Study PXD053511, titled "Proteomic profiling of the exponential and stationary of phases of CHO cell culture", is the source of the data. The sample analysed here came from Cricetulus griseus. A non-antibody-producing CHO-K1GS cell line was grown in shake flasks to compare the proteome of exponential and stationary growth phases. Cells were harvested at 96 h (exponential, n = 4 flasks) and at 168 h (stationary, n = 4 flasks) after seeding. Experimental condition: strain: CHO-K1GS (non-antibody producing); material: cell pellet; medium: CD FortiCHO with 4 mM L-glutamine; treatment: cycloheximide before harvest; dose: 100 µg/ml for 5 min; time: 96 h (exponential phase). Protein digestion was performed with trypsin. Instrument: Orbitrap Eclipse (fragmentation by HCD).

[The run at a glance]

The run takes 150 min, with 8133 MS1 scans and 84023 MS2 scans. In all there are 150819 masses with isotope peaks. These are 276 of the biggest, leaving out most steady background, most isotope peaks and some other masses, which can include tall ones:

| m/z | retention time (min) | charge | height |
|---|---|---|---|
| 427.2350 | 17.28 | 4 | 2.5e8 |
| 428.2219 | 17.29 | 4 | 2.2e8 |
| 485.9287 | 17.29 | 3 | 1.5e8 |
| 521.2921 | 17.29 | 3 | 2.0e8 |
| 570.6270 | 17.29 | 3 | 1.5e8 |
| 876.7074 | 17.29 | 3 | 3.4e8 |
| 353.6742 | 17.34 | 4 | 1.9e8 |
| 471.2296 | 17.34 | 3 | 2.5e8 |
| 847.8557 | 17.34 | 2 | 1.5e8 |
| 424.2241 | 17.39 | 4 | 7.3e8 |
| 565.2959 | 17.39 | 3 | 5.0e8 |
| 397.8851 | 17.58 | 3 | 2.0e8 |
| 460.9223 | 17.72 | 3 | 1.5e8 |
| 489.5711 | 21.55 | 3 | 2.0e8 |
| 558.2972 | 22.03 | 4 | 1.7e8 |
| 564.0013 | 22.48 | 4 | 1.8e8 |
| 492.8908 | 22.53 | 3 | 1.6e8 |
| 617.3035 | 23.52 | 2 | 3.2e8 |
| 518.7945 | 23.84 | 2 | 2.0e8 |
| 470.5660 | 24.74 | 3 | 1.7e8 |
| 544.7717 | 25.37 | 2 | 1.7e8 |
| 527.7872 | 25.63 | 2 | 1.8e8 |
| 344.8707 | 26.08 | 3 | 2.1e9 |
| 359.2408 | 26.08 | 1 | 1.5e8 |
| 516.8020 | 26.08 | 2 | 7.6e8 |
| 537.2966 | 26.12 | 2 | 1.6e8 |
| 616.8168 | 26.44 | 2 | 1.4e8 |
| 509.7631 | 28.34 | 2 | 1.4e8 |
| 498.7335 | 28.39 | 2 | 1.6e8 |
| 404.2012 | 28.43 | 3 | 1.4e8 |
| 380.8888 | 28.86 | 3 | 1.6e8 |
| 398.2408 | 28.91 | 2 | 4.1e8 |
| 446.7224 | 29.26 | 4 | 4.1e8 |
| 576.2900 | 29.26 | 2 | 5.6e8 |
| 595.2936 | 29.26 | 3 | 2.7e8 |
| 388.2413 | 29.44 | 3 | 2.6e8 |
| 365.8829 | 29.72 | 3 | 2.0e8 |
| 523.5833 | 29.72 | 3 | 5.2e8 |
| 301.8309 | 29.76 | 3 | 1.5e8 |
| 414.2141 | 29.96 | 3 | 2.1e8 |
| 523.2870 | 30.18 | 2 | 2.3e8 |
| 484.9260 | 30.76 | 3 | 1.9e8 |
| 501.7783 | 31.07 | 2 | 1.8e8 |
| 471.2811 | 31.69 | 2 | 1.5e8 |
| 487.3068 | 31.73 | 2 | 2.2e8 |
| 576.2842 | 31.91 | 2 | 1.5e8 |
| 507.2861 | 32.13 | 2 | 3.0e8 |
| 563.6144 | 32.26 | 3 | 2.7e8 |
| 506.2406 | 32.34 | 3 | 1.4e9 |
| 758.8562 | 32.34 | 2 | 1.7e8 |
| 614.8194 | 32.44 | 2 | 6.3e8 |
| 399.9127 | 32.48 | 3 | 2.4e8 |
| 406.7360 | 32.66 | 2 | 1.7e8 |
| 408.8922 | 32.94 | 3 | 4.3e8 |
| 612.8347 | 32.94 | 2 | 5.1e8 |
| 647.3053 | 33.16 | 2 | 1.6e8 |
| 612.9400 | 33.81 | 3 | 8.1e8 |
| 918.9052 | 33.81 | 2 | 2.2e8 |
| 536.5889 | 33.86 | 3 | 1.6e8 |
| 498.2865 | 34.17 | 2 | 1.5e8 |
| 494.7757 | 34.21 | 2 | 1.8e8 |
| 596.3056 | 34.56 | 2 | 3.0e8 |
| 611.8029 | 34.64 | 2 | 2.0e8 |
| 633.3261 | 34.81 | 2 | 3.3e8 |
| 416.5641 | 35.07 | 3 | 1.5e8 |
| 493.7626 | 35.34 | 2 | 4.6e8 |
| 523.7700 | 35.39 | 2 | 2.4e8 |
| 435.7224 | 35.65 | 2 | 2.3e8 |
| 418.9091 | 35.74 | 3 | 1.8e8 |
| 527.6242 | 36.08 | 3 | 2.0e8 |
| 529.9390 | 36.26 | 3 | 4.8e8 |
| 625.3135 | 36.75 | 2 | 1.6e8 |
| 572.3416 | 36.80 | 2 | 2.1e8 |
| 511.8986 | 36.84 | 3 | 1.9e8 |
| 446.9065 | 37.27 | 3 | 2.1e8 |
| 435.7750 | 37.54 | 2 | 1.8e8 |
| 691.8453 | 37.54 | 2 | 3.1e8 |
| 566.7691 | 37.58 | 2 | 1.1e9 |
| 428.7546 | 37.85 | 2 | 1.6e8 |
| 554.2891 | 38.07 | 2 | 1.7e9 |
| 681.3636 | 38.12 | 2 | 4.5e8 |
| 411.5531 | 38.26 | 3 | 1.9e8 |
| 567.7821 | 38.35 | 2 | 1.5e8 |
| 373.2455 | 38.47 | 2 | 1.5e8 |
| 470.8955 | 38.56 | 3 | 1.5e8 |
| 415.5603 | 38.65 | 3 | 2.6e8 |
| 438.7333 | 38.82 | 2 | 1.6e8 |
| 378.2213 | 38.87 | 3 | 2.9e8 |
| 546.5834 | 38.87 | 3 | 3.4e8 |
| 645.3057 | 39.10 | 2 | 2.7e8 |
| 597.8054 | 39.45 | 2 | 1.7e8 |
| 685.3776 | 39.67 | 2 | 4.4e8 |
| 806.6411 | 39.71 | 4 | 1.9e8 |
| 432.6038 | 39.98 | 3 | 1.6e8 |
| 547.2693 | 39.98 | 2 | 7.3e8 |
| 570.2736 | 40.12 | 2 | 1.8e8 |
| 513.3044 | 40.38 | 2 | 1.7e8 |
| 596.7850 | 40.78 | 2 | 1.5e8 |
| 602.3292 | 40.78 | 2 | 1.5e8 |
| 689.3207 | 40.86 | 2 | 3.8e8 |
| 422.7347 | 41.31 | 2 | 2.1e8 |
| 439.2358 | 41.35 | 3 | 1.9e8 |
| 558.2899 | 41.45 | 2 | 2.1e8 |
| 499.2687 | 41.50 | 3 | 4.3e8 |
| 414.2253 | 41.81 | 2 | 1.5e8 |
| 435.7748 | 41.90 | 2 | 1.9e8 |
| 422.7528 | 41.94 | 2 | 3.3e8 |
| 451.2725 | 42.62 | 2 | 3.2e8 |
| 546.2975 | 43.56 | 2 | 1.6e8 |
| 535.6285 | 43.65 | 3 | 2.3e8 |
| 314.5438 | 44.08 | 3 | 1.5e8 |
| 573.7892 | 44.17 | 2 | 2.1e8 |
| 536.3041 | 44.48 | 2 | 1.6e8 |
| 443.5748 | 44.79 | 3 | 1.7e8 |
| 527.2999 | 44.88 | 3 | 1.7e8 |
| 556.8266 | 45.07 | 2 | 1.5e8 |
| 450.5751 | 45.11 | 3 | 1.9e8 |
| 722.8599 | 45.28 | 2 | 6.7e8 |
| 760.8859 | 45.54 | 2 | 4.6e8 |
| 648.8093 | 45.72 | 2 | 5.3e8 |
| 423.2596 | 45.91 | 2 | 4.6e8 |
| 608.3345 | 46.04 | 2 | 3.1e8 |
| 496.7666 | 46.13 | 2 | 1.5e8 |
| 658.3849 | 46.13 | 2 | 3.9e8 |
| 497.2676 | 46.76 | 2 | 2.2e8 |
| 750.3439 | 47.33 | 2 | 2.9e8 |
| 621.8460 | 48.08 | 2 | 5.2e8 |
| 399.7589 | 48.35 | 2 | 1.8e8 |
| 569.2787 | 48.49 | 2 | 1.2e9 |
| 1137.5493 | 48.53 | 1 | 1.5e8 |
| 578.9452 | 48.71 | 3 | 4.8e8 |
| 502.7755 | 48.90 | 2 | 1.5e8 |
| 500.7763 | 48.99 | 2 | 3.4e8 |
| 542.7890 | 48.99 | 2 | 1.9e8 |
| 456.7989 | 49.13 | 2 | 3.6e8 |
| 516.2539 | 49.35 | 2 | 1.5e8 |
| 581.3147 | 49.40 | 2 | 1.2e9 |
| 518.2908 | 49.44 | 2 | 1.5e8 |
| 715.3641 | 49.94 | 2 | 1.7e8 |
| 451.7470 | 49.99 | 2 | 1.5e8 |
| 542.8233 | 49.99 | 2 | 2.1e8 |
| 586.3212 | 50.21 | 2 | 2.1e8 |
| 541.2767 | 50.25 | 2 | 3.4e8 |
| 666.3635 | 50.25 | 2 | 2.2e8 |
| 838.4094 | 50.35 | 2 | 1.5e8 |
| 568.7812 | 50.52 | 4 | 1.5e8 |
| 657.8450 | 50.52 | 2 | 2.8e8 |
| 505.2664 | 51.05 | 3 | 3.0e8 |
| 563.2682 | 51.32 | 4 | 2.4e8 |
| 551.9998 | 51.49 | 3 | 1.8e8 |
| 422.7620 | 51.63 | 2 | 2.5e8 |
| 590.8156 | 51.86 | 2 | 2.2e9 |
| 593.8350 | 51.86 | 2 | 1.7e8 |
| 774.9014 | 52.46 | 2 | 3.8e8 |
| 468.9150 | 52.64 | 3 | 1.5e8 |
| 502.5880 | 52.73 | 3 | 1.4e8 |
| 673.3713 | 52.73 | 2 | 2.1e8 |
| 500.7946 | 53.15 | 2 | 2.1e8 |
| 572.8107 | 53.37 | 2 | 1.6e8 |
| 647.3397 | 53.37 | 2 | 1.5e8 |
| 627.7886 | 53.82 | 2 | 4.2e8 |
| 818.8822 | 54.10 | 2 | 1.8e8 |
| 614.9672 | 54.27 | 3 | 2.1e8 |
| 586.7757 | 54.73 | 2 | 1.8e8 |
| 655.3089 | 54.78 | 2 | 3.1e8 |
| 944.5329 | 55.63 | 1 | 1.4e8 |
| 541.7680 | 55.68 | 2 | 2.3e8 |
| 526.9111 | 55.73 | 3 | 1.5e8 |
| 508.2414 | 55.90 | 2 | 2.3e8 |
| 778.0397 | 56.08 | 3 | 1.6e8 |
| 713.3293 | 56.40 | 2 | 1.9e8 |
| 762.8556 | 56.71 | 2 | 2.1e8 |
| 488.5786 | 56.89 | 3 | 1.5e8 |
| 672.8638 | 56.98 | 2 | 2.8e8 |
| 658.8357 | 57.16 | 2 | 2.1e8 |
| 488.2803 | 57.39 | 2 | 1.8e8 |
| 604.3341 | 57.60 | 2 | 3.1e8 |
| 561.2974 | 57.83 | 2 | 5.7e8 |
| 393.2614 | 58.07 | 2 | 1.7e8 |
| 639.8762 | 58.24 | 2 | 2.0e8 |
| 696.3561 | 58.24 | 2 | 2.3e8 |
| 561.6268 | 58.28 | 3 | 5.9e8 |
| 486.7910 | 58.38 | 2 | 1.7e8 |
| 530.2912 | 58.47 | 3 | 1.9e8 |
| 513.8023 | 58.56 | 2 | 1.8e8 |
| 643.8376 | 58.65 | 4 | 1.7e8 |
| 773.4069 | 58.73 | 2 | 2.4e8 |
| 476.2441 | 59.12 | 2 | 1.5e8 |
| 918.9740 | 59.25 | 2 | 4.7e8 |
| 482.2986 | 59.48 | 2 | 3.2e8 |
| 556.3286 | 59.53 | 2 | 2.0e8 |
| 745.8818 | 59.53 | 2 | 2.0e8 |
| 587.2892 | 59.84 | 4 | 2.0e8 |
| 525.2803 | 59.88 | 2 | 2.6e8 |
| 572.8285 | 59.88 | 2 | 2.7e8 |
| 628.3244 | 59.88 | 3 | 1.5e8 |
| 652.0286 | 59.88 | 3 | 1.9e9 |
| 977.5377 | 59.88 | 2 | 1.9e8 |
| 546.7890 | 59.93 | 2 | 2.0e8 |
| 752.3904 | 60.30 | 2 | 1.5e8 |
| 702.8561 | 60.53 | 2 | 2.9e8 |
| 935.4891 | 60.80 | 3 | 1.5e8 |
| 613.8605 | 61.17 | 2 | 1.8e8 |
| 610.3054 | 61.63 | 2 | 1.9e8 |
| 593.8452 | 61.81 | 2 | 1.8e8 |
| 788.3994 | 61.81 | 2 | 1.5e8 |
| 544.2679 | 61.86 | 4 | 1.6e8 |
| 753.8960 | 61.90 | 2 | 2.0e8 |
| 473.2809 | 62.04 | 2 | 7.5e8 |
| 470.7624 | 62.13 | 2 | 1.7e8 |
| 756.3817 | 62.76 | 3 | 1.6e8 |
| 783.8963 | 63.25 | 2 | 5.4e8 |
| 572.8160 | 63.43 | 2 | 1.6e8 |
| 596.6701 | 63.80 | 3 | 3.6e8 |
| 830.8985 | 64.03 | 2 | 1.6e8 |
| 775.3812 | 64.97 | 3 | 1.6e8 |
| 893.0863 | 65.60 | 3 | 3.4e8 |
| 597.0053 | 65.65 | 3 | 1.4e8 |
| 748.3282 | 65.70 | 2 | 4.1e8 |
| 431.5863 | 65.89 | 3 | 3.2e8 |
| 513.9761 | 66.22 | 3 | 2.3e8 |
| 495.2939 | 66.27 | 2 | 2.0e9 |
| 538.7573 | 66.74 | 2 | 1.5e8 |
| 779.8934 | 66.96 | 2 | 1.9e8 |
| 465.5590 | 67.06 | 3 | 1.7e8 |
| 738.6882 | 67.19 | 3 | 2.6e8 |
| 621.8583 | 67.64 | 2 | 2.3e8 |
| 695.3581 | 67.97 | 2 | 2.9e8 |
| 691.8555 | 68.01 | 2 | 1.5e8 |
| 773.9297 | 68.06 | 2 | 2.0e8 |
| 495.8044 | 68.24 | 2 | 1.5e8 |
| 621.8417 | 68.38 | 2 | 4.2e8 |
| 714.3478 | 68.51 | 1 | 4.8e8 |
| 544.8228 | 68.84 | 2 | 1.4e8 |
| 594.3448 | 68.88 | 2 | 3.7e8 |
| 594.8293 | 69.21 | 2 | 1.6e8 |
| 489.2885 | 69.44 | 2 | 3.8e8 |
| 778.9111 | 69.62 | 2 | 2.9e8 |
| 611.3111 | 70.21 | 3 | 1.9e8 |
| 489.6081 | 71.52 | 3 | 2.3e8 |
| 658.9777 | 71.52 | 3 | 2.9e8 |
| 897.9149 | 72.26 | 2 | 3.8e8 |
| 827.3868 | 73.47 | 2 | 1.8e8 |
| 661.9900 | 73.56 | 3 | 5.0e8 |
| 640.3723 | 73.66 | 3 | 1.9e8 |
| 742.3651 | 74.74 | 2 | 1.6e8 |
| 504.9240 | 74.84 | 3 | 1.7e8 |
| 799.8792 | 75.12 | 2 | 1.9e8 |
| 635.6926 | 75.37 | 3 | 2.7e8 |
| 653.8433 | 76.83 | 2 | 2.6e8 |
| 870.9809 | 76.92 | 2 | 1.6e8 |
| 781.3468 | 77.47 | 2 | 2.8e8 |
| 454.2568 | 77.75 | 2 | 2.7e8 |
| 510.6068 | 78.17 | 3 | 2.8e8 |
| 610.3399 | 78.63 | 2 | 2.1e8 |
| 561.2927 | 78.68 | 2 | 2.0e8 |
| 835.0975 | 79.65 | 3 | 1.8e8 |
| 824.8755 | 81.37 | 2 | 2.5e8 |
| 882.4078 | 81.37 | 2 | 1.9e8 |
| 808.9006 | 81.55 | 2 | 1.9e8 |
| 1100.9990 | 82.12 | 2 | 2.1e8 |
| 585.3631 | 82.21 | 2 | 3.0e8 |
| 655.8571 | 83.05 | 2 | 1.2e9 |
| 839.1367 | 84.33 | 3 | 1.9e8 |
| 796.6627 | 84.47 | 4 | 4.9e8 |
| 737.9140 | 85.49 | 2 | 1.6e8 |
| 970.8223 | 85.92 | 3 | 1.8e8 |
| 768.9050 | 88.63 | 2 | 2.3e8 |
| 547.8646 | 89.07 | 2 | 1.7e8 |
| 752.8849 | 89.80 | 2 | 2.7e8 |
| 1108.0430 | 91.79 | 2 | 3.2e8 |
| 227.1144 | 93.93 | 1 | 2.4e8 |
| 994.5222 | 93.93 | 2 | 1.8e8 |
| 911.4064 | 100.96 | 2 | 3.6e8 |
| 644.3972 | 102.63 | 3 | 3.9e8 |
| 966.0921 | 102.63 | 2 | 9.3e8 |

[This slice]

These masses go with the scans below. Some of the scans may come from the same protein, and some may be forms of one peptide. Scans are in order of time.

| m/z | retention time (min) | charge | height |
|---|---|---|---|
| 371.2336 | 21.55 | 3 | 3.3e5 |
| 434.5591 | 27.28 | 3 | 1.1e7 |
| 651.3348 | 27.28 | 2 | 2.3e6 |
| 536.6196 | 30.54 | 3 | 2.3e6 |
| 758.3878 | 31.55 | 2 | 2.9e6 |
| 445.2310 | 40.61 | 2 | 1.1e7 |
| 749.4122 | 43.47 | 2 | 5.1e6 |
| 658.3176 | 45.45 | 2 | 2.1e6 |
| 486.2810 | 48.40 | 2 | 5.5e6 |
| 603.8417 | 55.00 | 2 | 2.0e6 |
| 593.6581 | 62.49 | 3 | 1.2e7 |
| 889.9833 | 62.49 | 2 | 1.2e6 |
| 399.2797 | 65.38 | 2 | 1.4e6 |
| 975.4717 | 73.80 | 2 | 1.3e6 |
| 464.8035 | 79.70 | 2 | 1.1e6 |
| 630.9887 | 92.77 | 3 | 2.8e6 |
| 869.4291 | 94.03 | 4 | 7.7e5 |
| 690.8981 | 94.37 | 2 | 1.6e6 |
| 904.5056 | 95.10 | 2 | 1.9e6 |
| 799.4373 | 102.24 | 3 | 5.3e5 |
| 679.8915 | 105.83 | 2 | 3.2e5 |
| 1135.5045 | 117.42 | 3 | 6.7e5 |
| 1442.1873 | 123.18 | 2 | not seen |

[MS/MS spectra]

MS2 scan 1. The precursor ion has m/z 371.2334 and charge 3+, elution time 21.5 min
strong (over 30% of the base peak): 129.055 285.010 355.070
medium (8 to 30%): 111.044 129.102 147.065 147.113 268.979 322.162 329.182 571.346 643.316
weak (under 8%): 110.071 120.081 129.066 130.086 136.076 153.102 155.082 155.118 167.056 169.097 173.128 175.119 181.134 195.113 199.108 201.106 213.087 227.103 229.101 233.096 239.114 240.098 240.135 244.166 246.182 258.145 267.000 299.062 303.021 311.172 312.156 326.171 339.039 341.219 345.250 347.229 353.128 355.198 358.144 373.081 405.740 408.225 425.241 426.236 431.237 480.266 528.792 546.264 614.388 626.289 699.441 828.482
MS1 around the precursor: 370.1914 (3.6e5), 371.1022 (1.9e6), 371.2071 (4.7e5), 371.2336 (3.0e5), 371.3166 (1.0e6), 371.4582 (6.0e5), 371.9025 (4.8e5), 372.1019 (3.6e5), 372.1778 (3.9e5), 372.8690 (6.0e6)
Peaks accounted for:
ion	m/z
y1-H2O	129.102
y1-NH3	130.086
y1	147.113
b2-H2O	239.114
b2-NH3	240.098
y2	246.182
y3	347.229
b8-NH3 2+	425.241
y6	614.388
Shortlist:
#1 QQIKPAVTVK - good
Further peaks fit a co-eluting peptide: KEAPPMEKPEVVK [z=4] - b2 258.145, b3 329.182, y3 345.250, b4 426.236, y5 571.346, y6 699.441, y7 828.482

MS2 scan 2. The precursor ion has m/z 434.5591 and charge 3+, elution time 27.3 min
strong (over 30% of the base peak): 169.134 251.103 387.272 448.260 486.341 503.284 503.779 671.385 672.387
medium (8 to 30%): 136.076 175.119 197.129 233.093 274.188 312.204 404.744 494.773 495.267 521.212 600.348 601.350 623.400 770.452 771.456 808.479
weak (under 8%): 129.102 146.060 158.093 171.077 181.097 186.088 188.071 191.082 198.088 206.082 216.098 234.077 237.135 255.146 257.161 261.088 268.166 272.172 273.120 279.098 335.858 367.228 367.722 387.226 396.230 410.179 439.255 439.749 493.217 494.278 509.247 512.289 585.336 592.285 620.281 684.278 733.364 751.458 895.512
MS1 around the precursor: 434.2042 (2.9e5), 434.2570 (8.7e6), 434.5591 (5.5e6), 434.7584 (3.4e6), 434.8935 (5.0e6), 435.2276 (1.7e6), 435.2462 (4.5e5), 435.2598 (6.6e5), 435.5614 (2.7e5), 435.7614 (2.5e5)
Peaks accounted for:
ion	m/z
imm. Y	136.076
y1-NH3	158.093
y1	175.119
int GQ	186.088
int QS-H2O	198.088
int QS	216.098
int HV	237.135
a2	251.103
y2-NH3	257.161
b2-H2O	261.088
int QSG	273.120
y2	274.188
b2	279.098
y5 2+	312.204
y6-NH3 2+	367.722
y3	387.272
y7-NH3 2+	396.230
y7 2+	404.744
int SGQH	410.179
y8-H2O 2+	439.255
y8-NH3 2+	439.749
y8 2+	448.260
y4	486.341
y9-H2O 2+	503.284
y9-NH3 2+	503.779
y9 2+	512.289
y5	623.400
y6	751.458
y7	808.479
y8	895.512
Shortlist:
#1 DYQSGQHVIVR - firm

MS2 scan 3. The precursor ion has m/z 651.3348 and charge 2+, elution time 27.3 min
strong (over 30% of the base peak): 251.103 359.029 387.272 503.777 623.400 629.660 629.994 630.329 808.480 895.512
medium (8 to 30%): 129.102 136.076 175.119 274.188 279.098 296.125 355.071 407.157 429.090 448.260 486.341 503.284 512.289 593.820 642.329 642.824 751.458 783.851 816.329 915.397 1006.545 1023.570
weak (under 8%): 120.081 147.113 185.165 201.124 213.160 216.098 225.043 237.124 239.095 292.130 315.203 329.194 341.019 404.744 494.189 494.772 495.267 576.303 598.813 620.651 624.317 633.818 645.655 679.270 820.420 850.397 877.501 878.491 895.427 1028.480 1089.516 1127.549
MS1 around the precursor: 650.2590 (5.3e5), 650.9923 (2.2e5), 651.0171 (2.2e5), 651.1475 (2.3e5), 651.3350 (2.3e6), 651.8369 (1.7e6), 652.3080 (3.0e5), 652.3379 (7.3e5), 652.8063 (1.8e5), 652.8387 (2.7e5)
The same neutral mass as scan 2, in a different charge state and at about the same time. The peaks in common include that scan's y4, y5, y6, y7, y7 2+, y8, y8 2+ and y9 2+.
Peaks accounted for:
ion	m/z
imm. Y	136.076
y1	175.119
int VI-CO	185.165
int VI	213.160
int QS	216.098
a2	251.103
y2	274.188
b2	279.098
int YQ	292.130
y3	387.272
y7 2+	404.744
b3	407.157
y8 2+	448.260
y4	486.341
b4	494.189
y9-H2O 2+	503.284
y9-NH3 2+	503.777
y9 2+	512.289
y10 2+	593.820
y5	623.400
precursor-H2O 2+	642.329
precursor-NH3 2+	642.824
b6	679.270
y6	751.458
y7	808.480
b7	816.329
y8-H2O	877.501
y8-NH3	878.491
y8	895.512
b8	915.397
y9-NH3	1006.545
y9	1023.570
b9	1028.480
b10	1127.549
Shortlist:
#1 DYQSGQHVIVR - firm

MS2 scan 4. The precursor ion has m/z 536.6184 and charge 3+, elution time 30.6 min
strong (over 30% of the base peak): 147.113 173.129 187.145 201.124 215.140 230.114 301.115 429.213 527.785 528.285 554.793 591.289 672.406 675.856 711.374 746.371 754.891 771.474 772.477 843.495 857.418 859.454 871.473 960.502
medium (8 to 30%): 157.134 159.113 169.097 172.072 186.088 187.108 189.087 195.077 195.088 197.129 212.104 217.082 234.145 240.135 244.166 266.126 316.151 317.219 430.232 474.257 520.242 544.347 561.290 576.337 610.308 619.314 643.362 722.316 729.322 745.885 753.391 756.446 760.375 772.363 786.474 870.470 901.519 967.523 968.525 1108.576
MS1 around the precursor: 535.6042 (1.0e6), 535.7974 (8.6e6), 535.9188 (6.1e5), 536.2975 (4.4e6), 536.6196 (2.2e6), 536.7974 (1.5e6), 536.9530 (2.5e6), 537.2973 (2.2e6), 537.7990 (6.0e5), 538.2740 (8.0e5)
Peaks accounted for:
ion	m/z
y1	147.113
a2	159.113
b2-H2O	169.097
b2	187.108
y4-NH3 2+	201.124
y2	234.145
b3-H2O	240.135
y9-NH3 2+	474.257
y11 2+	554.793
y12-H2O 2+	610.308
y12 2+	619.314
y13 2+	675.856
y14 2+	711.374
y15-H2O 2+	745.885
y15-NH3 2+	746.371
y15 2+	754.891
y11	1108.576
Shortlist:
#1 VSALESGPHQSPALSK - good

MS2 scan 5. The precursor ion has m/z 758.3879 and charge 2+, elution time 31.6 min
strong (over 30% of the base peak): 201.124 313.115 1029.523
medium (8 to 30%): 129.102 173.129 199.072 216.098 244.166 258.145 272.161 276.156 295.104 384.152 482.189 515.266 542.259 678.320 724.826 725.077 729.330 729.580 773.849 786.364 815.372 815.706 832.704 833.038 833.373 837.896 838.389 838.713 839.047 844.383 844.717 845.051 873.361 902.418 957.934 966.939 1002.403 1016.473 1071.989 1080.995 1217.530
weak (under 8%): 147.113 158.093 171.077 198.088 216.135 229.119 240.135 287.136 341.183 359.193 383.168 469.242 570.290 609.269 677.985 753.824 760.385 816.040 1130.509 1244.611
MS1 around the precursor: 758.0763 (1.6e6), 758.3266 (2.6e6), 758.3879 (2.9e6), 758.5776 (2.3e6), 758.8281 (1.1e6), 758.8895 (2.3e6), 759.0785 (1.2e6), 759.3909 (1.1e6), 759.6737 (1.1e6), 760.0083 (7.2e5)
Peaks accounted for:
ion	m/z
y1-H2O	129.102
y1	147.113
a2	173.129
b2	201.124
y2	244.166
b3	272.161
int ASQ	287.136
b4-H2O	341.183
b4	359.193
b5-H2O	469.242
y10 2+	515.266
y11-H2O 2+	570.290
y7	760.385
y10	1029.523
y12	1244.611
Shortlist:
#1 SLASQPTASNSEVPK - firm

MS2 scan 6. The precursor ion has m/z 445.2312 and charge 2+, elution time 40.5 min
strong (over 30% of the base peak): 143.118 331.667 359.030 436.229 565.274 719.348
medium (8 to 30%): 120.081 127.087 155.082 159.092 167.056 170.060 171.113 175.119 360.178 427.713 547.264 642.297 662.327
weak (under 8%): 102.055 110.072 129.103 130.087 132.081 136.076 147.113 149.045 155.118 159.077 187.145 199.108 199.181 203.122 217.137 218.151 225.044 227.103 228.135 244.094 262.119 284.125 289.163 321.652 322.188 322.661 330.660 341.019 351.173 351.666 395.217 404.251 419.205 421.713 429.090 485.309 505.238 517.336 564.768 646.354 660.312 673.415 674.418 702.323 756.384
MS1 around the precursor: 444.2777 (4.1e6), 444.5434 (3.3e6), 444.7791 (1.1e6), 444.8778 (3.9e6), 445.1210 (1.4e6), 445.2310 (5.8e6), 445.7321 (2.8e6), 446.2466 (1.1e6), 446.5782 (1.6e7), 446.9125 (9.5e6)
Peaks accounted for:
ion	m/z
imm. E	102.055
imm. F	120.081
int GP-CO	127.087
a2	143.118
int GP	155.082
b2	171.113
y1	175.119
int PE-CO	199.108
int PE	227.103
b3	228.135
int EN	244.094
int NF	262.119
int GPE	284.125
y2	322.188
y5-H2O 2+	322.661
y5 2+	331.667
y6-H2O 2+	351.173
y6-NH3 2+	351.666
y6 2+	360.178
y3-NH3	419.205
y3	436.229
y4-H2O	547.264
y4	565.274
y5	662.327
y6-NH3	702.323
y6	719.348
Shortlist:
#1 GLGPENFR - firm

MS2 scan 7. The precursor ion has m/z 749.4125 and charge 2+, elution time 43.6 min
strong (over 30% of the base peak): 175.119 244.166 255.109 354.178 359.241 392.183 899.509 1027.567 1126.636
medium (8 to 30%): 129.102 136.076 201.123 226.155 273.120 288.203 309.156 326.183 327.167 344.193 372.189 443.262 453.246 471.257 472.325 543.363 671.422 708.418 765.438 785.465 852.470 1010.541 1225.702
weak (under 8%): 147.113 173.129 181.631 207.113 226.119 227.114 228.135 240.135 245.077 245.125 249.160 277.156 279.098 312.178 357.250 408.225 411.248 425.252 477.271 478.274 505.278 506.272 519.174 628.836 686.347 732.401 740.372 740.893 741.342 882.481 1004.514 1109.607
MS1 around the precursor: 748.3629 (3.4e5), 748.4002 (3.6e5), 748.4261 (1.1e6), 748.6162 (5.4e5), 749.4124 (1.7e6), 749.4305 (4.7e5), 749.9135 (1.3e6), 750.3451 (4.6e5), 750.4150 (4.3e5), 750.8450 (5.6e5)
Peaks accounted for:
ion	m/z
int TV-CO	173.129
y1	175.119
int TV	201.123
int VQ	228.135
a4	245.125
b4-H2O	255.109
b4	273.120
y2	288.203
a5	344.193
b5-H2O	354.178
y3	359.241
b5	372.189
a6	443.262
b6-H2O	453.246
b6	471.257
y4	472.325
y5	543.363
y6	671.422
precursor-NH3 2+	740.893
y7	785.465
y8-NH3	882.481
y8	899.509
y9-NH3	1010.541
y9	1027.567
y10-NH3	1109.607
y10	1126.636
y11	1225.702
Shortlist:
#1 GGGTVVQNNQAIALR - firm

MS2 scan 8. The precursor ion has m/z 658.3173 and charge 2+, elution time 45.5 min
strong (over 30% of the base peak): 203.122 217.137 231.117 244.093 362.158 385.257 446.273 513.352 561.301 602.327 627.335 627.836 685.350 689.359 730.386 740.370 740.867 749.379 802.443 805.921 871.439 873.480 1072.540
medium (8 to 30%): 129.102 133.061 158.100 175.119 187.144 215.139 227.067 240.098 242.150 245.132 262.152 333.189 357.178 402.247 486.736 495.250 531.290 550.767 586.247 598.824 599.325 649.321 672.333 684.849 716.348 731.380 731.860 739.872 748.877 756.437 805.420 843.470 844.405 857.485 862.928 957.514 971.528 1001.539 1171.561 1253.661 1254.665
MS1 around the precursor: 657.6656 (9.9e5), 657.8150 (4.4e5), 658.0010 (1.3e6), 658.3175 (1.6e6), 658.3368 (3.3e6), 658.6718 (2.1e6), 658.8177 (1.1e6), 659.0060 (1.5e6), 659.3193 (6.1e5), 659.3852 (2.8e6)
Peaks accounted for:
ion	m/z
y1	175.119
b2-NH3	227.067
b2	244.093
y3	402.247
y4	531.290
b5	586.247
y5	602.327
y6	730.386
y7	843.470
y8	957.514
y9	1072.540
Shortlist:
#1 DQDNLQAELNR - firm
Further peaks fit a co-eluting peptide: MVMIQDGPQNTGADKPLR [z=3] - b2 231.117, b3 362.158, y3 385.257, y4 513.352, y7 756.437, y8 857.485, y9 971.528, y12 1253.661

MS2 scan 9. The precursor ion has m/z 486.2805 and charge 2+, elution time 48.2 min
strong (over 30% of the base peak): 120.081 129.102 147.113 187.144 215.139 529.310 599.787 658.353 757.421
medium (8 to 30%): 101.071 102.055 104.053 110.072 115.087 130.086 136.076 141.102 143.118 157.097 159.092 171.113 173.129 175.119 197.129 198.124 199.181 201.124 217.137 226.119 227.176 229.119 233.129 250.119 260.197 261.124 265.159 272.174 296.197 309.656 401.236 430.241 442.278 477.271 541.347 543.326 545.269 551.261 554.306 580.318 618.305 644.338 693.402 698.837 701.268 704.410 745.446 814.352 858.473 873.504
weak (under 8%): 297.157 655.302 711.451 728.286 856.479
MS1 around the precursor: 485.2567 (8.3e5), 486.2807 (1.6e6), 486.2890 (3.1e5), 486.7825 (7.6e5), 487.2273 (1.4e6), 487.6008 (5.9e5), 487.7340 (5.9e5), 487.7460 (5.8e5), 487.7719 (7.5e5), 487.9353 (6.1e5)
Peaks accounted for:
ion	m/z
y1	175.119
a2	187.144
b2-H2O	197.129
b2	215.139
y2	272.174
b3-H2O	296.197
y4	430.241
precursor-H2O 2+	477.271
y5	543.326
y6	658.353
y7	757.421
y8	858.473
Shortlist:
#1 ITVDIGTPR - firm

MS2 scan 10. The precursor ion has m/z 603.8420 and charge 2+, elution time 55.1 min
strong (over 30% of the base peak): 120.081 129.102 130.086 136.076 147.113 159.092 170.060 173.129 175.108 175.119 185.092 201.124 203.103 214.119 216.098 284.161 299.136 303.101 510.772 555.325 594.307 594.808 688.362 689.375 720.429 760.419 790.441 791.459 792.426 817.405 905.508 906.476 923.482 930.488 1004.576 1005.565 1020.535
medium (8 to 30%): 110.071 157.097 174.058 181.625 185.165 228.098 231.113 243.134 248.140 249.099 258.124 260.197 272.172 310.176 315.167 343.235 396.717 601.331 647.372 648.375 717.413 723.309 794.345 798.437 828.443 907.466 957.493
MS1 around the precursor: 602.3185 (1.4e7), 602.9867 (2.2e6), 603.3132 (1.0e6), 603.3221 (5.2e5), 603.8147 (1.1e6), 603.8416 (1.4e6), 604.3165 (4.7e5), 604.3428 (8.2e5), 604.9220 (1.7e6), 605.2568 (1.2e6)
Peaks accounted for:
ion	m/z
y1-H2O	129.102
y1-NH3	130.086
imm. Y	136.076
y1	147.113
a2	175.108
b2-H2O	185.092
b2	203.103
b3-H2O	284.161
y2	310.176
int TVN	315.167
y6	720.429
y7	791.459
y8	905.508
y9	1004.576
Shortlist:
#1 TTVNAPSLLYK - firm
Further peaks fit a co-eluting peptide: QFLESSELPR [z=2] - y1 175.119, y2 272.172, y5 601.331, y6 688.362, y7 817.405, y8 930.488

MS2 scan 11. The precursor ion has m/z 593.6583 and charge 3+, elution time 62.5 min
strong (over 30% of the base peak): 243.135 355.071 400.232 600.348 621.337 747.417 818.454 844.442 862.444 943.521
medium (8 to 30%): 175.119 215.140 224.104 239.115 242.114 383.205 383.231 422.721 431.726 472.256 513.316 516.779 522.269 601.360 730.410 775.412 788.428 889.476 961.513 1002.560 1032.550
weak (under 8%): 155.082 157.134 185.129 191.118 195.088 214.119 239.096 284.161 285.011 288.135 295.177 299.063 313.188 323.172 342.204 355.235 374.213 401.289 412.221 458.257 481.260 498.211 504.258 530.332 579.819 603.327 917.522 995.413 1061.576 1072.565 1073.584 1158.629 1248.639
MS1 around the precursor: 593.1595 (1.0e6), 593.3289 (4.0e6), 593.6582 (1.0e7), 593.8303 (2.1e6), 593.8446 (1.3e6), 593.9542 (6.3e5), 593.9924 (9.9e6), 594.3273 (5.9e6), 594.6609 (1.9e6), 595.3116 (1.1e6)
Peaks accounted for:
ion	m/z
int PG	155.082
y1	175.119
int PGS-H2O	224.104
b2	239.115
int PGS	242.114
int PSV	284.161
y6 2+	374.213
y3-NH3	383.205
int PSVV	383.231
y3	400.232
int PGSVA	412.221
b9-H2O 2+	422.721
b9 2+	431.726
b10-H2O 2+	472.256
b10 2+	481.260
b5-H2O	504.258
y4	513.316
b11 2+	516.779
b5	522.269
y11 2+	579.819
y5	600.348
b6-H2O	603.327
b6	621.337
y6	747.417
b8	775.412
y7	818.454
b9-H2O	844.442
b9	862.444
y8	917.522
b10	961.513
b11	1032.550
y10	1061.576
y11	1158.629
b13-H2O	1248.639
Shortlist:
#1 THPSVVPGSVAFSLPQR - firm
Further peaks fit a co-eluting peptide: LEVNEAELLR [z=2] - b2 243.135, b3 342.204, y3 401.289, y4 530.332, y6 730.410, y8 943.521, y9 1072.565

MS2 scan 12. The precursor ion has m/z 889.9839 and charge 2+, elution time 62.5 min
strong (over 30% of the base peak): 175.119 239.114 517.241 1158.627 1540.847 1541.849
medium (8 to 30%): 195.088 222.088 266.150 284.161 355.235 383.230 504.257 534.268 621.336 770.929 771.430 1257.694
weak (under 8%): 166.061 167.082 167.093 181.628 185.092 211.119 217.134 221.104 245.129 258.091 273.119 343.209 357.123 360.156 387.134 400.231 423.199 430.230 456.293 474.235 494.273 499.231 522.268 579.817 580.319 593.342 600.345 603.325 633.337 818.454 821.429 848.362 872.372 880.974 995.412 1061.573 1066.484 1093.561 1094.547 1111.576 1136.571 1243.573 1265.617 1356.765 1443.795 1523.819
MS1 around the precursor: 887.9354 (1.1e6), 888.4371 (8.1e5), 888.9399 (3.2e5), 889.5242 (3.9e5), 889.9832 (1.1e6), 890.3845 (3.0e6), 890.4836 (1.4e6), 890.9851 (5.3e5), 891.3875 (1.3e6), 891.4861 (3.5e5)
Same neutral mass as scan 11, at another charge and at about the same time. Recurring here: scan 11's b6, y1, y3, y5, y7, y10, y11 and y11 2+.
Peaks accounted for:
ion	m/z
int PS-H2O	167.082
y1	175.119
int PS	185.092
a2	211.119
b2-H2O	221.104
b2	239.114
int PSV-H2O	266.150
int PSV	284.161
int PSVV	383.230
y3	400.231
b4	423.199
a5	494.273
b5-H2O	504.257
b5	522.268
y11 2+	579.817
y11 2+ 13C	580.319
a6	593.342
y5	600.345
b6-H2O	603.325
b6	621.336
y15 2+	770.929
y15 2+ 13C	771.430
y7	818.454
precursor-H2O 2+	880.974
y10	1061.573
y11	1158.627
y12	1257.694
y13	1356.765
y14	1443.795
y15-NH3	1523.819
y15	1540.847
y15 13C	1541.849
Shortlist:
#1 THPSVVPGSVAFSLPQR - firm

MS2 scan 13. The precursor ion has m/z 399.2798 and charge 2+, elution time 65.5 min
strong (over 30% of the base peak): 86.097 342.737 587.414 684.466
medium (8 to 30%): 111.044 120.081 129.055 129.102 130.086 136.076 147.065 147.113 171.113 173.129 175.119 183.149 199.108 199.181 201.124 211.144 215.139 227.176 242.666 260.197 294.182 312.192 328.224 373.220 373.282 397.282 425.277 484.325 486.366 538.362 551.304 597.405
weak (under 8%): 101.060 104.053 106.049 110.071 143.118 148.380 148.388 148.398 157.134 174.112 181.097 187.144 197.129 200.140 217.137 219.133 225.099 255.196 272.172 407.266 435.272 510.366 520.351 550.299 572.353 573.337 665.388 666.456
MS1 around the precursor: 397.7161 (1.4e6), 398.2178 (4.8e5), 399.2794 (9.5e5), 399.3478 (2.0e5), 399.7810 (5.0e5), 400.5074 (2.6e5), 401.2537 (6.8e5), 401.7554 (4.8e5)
Peaks accounted for:
ion	m/z
imm. L/I	86.097
y1-H2O	129.102
y1-NH3	130.086
y1	147.113
int PT-CO	171.113
int PT-H2O	181.097
a2	183.149
int TL-CO	187.144
int TL-H2O	197.129
int PT	199.108
int LL-CO	199.181
b2	211.144
int TL	215.139
int LL	227.176
y2	260.197
b3-H2O	294.182
b3	312.192
int TLL	328.224
y6 2+	342.737
y3	373.282
a4	397.282
b4-H2O	407.266
b4	425.277
y4	486.366
a5	510.366
b5-H2O	520.351
b5	538.362
y5	587.414
y6-H2O	666.456
y6	684.466
Shortlist:
#1 LPTLLLK - tentative
#2 LPTLILK - tentative

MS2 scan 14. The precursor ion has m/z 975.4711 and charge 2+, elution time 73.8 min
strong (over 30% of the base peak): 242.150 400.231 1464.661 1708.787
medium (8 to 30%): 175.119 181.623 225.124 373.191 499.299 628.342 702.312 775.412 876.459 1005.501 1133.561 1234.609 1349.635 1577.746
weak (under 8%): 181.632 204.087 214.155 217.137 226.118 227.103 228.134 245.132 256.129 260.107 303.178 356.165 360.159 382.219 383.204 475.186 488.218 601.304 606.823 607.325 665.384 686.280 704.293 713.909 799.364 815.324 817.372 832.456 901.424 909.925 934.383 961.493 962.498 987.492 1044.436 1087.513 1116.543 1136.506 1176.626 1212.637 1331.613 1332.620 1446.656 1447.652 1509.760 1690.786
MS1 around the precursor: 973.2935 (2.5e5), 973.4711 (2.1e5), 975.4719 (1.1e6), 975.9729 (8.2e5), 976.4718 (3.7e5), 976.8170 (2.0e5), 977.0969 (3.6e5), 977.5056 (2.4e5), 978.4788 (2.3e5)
Peaks accounted for:
ion	m/z
y1	175.119
a2	214.155
int ML-CO	217.137
b2-NH3	225.124
int PQ	226.118
b2	242.150
int ML	245.132
int QM	260.107
y2	303.178
b3-NH3	356.165
int MLD	360.159
b3	373.191
y3-H2O	382.219
y3-NH3	383.204
y3	400.231
int MLDD	475.186
int QMLD	488.218
y4	499.299
b5	601.304
y5	628.342
y6	775.412
b7-H2O	799.364
b7	817.372
y7	876.459
y15-H2O 2+	909.925
y8-H2O	987.492
y8	1005.501
y9-NH3	1116.543
y9	1133.561
y10	1234.609
y11-H2O	1331.613
y11-NH3	1332.620
y11	1349.635
y12-H2O	1446.656
y12-H2O 13C	1447.652
y12	1464.661
y13	1577.746
y14-H2O	1690.786
y14	1708.787
Shortlist:
#1 IQMLDDTQETFEVPQR - firm

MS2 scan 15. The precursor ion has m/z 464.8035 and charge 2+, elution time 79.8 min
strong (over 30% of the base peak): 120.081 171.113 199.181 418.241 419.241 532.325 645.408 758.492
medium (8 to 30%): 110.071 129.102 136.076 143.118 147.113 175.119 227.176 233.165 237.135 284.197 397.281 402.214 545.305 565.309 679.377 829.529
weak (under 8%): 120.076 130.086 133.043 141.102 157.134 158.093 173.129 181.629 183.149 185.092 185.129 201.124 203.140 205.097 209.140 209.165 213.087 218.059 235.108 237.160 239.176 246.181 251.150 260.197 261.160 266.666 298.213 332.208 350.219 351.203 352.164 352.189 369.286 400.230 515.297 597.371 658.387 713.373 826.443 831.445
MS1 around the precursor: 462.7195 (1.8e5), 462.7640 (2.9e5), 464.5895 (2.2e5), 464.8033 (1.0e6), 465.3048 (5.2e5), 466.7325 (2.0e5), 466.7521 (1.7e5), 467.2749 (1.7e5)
Peaks accounted for:
ion	m/z
imm. F	120.081
a2	143.118
int AI-CO	157.134
y1-NH3	158.093
b2	171.113
y1	175.119
int AI	185.129
int II-CO	199.181
int II	227.176
y4 2+	266.666
b3	284.197
int AII	298.213
a4	369.286
b4	397.281
y3-NH3	402.214
y3	419.241
y4-NH3	515.297
y4	532.325
y5	645.408
y6	758.492
y7	829.529
Shortlist:
#1 VAIIIPFR - tentative
#2 VAILIPFR - tentative

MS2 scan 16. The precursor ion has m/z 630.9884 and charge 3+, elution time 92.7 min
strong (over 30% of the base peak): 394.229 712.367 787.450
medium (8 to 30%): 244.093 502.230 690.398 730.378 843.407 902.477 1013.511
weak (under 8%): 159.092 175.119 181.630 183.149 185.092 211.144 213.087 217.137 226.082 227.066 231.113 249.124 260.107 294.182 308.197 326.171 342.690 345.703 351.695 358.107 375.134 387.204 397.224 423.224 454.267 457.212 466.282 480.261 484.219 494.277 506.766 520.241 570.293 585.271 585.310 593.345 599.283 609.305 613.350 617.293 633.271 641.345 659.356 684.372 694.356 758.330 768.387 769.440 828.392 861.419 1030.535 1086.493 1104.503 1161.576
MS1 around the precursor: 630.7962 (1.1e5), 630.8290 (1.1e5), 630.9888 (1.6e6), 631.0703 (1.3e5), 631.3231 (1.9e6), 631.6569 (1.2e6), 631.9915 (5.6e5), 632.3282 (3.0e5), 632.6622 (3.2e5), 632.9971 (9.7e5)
Peaks accounted for:
ion	m/z
imm. W	159.092
int PL-CO	183.149
int DP-CO	185.092
int PL	211.144
int DP	213.087
int QD	244.093
a2	249.124
int MQ	260.107
y2	294.182
int PPL	308.197
int DPL	326.171
y5 2+	345.703
int MQD	375.134
b3-H2O	387.204
y6 2+	394.229
int PLW	397.224
int DPPL	423.224
int KDPL	454.267
int DPLM	457.212
y3	480.261
int PPLW	494.277
b4-H2O	502.230
y8-H2O 2+	506.766
b4	520.241
int PLMQD	585.271
y4	593.345
b5-H2O	599.283
b5	617.293
int PPLWF	641.345
y5	690.398
b6-H2O	712.367
b6	730.378
y6	787.450
b7-H2O	843.407
b7	861.419
y7	902.477
y8-NH3	1013.511
y8	1030.535
b9-H2O	1086.493
b9	1104.503
y9	1161.576
Shortlist:
#1 EFKDPLMQDPPLWFK - firm

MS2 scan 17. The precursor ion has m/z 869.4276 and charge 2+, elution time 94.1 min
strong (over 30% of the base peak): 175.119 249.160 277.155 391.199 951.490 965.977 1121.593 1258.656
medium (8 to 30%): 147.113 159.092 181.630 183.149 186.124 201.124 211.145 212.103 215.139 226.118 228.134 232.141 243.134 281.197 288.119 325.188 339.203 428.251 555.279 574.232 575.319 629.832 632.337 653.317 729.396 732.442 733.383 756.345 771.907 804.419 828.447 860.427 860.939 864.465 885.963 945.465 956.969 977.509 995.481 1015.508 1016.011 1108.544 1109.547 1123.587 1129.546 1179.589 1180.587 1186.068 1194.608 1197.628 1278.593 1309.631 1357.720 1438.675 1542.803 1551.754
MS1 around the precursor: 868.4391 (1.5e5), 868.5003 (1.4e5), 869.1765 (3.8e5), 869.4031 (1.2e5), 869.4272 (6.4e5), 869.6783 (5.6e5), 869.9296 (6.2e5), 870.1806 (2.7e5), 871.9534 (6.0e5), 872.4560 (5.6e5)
Peaks accounted for:
ion	m/z
imm. W	159.092
y1	175.119
a2	201.124
y11-H2O 2+	653.317
y6	732.442
precursor-H2O 2+	860.427
y9	1123.587
y10	1194.608
Shortlist:
#1 VEWEADFEPYVVVR - tentative
Further peaks fit a co-eluting peptide: YLNPLQTDAAENNVC(+57.02)DINAVHGLFATGTIEGR [z=4] - y2 232.141, b2 277.155, b3 391.199, y5 575.319, y6 632.337, b6 729.396, y7 733.383, y8 804.419, b8 945.465, y9 951.490, y11 1121.593, y12 1258.656, y13 1357.720, y15 1542.803

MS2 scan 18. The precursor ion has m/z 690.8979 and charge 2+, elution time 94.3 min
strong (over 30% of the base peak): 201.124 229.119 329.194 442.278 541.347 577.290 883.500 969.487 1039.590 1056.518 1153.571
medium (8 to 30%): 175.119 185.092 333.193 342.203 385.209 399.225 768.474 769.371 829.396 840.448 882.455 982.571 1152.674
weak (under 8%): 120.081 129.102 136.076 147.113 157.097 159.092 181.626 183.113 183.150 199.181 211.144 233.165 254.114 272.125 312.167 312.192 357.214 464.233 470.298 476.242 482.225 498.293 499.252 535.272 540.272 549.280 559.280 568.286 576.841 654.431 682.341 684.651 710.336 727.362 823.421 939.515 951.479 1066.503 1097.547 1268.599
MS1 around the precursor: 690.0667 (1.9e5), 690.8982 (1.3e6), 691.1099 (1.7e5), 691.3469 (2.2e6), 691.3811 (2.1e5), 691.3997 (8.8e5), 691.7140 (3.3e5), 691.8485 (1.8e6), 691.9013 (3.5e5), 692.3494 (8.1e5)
Peaks accounted for:
ion	m/z
int GV-CO	129.102
int GV	157.097
y1	175.119
int IP-CO	183.150
a2	201.124
int IP	211.144
b2	229.119
int GVD	272.125
y3-NH3	312.167
y3	329.194
b3	342.203
int IGVD	385.209
b4	399.225
y4	442.278
a5	470.298
b5	498.293
y5	541.347
y11 2+	576.841
y6	654.431
b7-NH3	710.336
b7	727.362
y7	768.474
b8-NH3	823.421
b8	840.448
y8	883.500
b9	939.515
y9	982.571
y10	1039.590
y11	1152.674
Shortlist:
#1 DLIGVDNLVIPGR - firm
Further peaks fit a co-eluting peptide: IDPSSLSFAMWK [z=2] - y1 147.113, y2 333.193, y3 464.233, y4 535.272, y5 682.341, y6 769.371, y7 882.455, y8 969.487, y9 1056.518, y10 1153.571, y11 1268.599

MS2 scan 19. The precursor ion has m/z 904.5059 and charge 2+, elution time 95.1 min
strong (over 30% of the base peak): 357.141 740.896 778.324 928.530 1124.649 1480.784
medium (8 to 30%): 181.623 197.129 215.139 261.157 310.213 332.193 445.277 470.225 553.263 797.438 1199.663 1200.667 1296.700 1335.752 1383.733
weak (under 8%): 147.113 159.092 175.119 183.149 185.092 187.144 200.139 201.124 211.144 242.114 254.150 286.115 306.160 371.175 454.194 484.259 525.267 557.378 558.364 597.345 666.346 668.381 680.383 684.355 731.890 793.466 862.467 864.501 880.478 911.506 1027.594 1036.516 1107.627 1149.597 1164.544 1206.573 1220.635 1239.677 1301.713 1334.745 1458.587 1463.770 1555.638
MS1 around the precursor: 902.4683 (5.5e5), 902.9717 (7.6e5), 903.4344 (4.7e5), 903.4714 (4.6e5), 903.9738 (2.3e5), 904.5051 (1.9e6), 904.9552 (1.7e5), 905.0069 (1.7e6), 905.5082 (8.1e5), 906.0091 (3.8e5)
Peaks accounted for:
ion	m/z
y1	147.113
int LP-CO	183.149
int PS	185.092
a2	187.144
b2-H2O	197.129
int LP	211.144
b2	215.139
int PSG	242.114
y2	261.157
b3-H2O	310.213
y3	332.193
int PSGD	357.141
int PC(+57.02)L	371.175
y4	445.277
int PSGDP	454.194
int PC(+57.02)LL	484.259
int PSGDPV	553.263
y5	558.364
int PC(+57.02)LLL	597.345
b7-H2O	666.346
int PC(+57.02)LLLA	668.381
int PVPC(+57.02)LL	680.383
b7	684.355
y14-H2O 2+	731.890
y14 2+	740.896
y15 2+	797.438
b9-H2O	862.467
b9	880.478
y8-NH3	911.506
y8	928.530
y9	1027.594
y10-NH3	1107.627
y10	1124.649
y11	1239.677
y12	1296.700
y13	1383.733
y14-NH3	1463.770
y14	1480.784
Shortlist:
#1 LTLPSGDPVPC(+57.02)LLLANK - firm

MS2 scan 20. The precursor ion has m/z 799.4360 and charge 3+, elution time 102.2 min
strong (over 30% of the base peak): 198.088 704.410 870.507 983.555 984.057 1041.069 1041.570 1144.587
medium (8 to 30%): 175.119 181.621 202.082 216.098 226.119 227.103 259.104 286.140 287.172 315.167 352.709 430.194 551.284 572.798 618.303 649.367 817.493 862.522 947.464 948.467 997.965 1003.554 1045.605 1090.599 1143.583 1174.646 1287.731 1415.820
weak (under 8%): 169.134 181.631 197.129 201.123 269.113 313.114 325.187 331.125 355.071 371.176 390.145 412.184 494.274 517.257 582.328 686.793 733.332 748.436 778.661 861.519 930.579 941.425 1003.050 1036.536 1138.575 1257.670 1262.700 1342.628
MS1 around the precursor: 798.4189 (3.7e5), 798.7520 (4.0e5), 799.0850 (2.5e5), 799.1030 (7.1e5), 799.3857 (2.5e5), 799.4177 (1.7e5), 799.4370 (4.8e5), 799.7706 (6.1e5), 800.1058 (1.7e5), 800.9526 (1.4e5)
Peaks accounted for: none
Shortlist: not identified
Seems to contain ions of: GSAVDPEPQVKLEDILPLAFTR [z=3] - y1 175.119, b3 216.098, b4 315.167, b5 430.194, y4 494.274, y6 704.410, y7 817.493, y8 930.579, y9 1045.605, y10 1174.646, y11 1287.731, y12 1415.820

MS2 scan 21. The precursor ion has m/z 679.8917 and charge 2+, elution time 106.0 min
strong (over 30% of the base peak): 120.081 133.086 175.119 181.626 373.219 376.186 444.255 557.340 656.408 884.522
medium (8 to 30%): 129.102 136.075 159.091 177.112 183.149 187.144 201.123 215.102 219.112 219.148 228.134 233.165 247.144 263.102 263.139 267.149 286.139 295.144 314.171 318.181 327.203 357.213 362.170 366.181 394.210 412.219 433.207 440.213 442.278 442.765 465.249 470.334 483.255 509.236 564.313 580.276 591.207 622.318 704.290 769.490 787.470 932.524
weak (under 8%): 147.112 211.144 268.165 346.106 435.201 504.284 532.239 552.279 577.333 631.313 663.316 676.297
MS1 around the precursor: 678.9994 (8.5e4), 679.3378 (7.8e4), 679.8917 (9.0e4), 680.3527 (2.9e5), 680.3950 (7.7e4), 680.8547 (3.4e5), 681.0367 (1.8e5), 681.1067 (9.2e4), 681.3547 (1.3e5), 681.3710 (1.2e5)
Peaks accounted for:
ion	m/z
imm. F	120.081
y1-H2O	129.102
y1	147.112
b2	263.102
b3	376.186
y8 2+	442.765
y5	577.333
y7	787.470
y8	884.522
Shortlist:
#1 FDIVPPLPFVSK - firm

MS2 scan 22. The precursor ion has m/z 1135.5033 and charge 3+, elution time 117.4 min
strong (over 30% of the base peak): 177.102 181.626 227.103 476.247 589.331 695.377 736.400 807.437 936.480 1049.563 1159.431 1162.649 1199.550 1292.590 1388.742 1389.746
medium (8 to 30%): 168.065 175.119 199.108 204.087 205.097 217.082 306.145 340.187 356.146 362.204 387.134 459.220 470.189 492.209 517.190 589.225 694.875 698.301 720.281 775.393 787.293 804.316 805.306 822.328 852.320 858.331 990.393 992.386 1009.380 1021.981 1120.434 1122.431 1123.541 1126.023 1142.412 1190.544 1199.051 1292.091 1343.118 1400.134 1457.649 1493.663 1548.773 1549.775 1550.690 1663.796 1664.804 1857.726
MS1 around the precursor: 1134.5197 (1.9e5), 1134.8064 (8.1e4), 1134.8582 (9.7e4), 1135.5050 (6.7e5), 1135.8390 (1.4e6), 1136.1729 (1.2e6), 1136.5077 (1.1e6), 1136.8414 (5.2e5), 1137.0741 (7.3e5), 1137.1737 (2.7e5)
Peaks accounted for:
ion	m/z
a2	177.102
int PE-CO	199.108
b2	205.097
int TD	217.082
int PE	227.103
b3	306.145
int PEL	340.187
int PEE	356.146
y3	362.204
int C(+57.02)PE	387.134
y4-NH3	459.220
int PEEN	470.189
y4	476.247
b5	492.209
b6-H2O	589.225
y5	589.331
y12 2+	694.875
y12 2+ 13C	695.377
int PEENLD	698.301
y6	736.400
b8-H2O	804.316
b8-NH3	805.306
y7	807.437
b8	822.328
y8	936.480
b9-H2O	990.393
y9	1049.563
y19 2+	1123.541
b10-NH3	1142.412
b10	1159.431
y10	1162.649
y20-NH3 2+	1190.544
y20 2+	1199.051
y21 2+	1292.091
y12	1388.742
y12 13C	1389.746
y13	1548.773
y13 13C	1549.775
y14	1663.796
y14 13C	1664.804
Shortlist:
#1 GFTDADNTWEPEENLDC(+57.02)PELIEAFLNSQK plus a sodium ion in place of a proton (+21.982 Da), site not determined - good

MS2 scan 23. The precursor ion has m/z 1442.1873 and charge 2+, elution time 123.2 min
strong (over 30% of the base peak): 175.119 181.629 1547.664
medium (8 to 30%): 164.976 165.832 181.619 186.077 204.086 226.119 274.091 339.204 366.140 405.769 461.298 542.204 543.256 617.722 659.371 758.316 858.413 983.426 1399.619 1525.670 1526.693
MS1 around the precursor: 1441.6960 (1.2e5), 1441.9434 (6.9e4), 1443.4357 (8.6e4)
Peaks accounted for: none
Shortlist: unknown

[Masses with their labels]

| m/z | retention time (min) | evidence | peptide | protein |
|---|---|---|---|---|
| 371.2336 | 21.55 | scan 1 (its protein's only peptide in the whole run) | QQIKPAVTVK | Commd2 (rests on one peptide) |
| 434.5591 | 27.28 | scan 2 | DYQSGQHVIVR | NSF |
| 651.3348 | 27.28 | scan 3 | DYQSGQHVIVR | NSF |
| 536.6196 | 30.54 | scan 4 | VSALESGPHQSPALSK | Farp1 |
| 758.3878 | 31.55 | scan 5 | SLASQPTASNSEVPK | Farp1 |
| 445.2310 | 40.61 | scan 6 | GLGPENFR | Tmem97 |
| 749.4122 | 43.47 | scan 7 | GGGTVVQNNQAIALR | Kinesin-like protein (A0A061IA72) |
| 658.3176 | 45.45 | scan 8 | DQDNLQAELNR | Kinesin-like protein (A0A061IA72) |
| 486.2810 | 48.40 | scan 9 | ITVDIGTPR | beta4GalT-1 |
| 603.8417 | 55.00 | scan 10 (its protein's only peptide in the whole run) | TTVNAPSLLYK | Testican-2 (G3I1Z1) (rests on one peptide) |
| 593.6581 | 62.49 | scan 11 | THPSVVPGSVAFSLPQR | NSF |
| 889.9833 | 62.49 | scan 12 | THPSVVPGSVAFSLPQR | NSF |
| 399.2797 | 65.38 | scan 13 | LPTLLLK (I or L uncertain) | 26S proteasome non-ATPase regulatory subunit 7 (A0A061IC12) |
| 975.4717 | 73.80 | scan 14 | IQMLDDTQETFEVPQR | Farp1 |
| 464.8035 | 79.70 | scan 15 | VAIIIPFR (I or L uncertain) | beta4GalT-1 |
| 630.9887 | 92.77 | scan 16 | EFKDPLMQDPPLWFK | Tmem97 |
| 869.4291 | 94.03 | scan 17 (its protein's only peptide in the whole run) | VEWEADFEPYVVVR (only a guess) | Large1, if the peptide is right (rests on one peptide) |
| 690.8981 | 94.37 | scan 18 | DLIGVDNLVIPGR | Farp1 |
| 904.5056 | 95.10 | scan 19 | LTLPSGDPVPC(+57.02)LLLANK | Solute carrier family 41 member (G3HAY3) |
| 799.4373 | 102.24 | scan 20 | unknown | - |
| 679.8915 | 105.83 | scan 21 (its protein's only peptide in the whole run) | FDIVPPLPFVSK | Haus2 (rests on one peptide) |
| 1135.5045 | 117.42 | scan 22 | GFTDADNTWEPEENLDC(+57.02)PELIEAFLNSQK and a sodium ion in place of a proton (+21.982 Da), position not fixed by the fragments | Cbx3 |
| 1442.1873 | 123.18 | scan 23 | unknown | - |

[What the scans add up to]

- Scans 2, 3, 11 and 12: 2 peptides of Vesicle-fusing ATPase (NSF, P18708). These scans cover residues 28-38 and 51-67 of its 744 residues.
- Scans 4, 5, 14 and 18: 4 peptides of FERM, ARHGEF and pleckstrin domain-containing protein 1 (Farp1, G3GS69). These scans cover residues 44-59, 373-387, 417-432 and 749-761 of its 1049 residues.
- Scans 6 and 16: 2 peptides of Transmembrane protein 97 (Tmem97, A0A3L7GLR1). These scans cover residues 53-67 and 131-138 of its 176 residues.
- Scans 7 and 8: 2 peptides of Kinesin-like protein (H671_3g9463, A0A061IA72). These scans cover residues 466-476 and 949-963 of its 970 residues.
- Scans 9 and 15: 2 peptides of Beta-1,4-galactosyltransferase (beta4GalT-1, Q99PC2). These scans cover residues 173-180 and 385-393 of its 393 residues.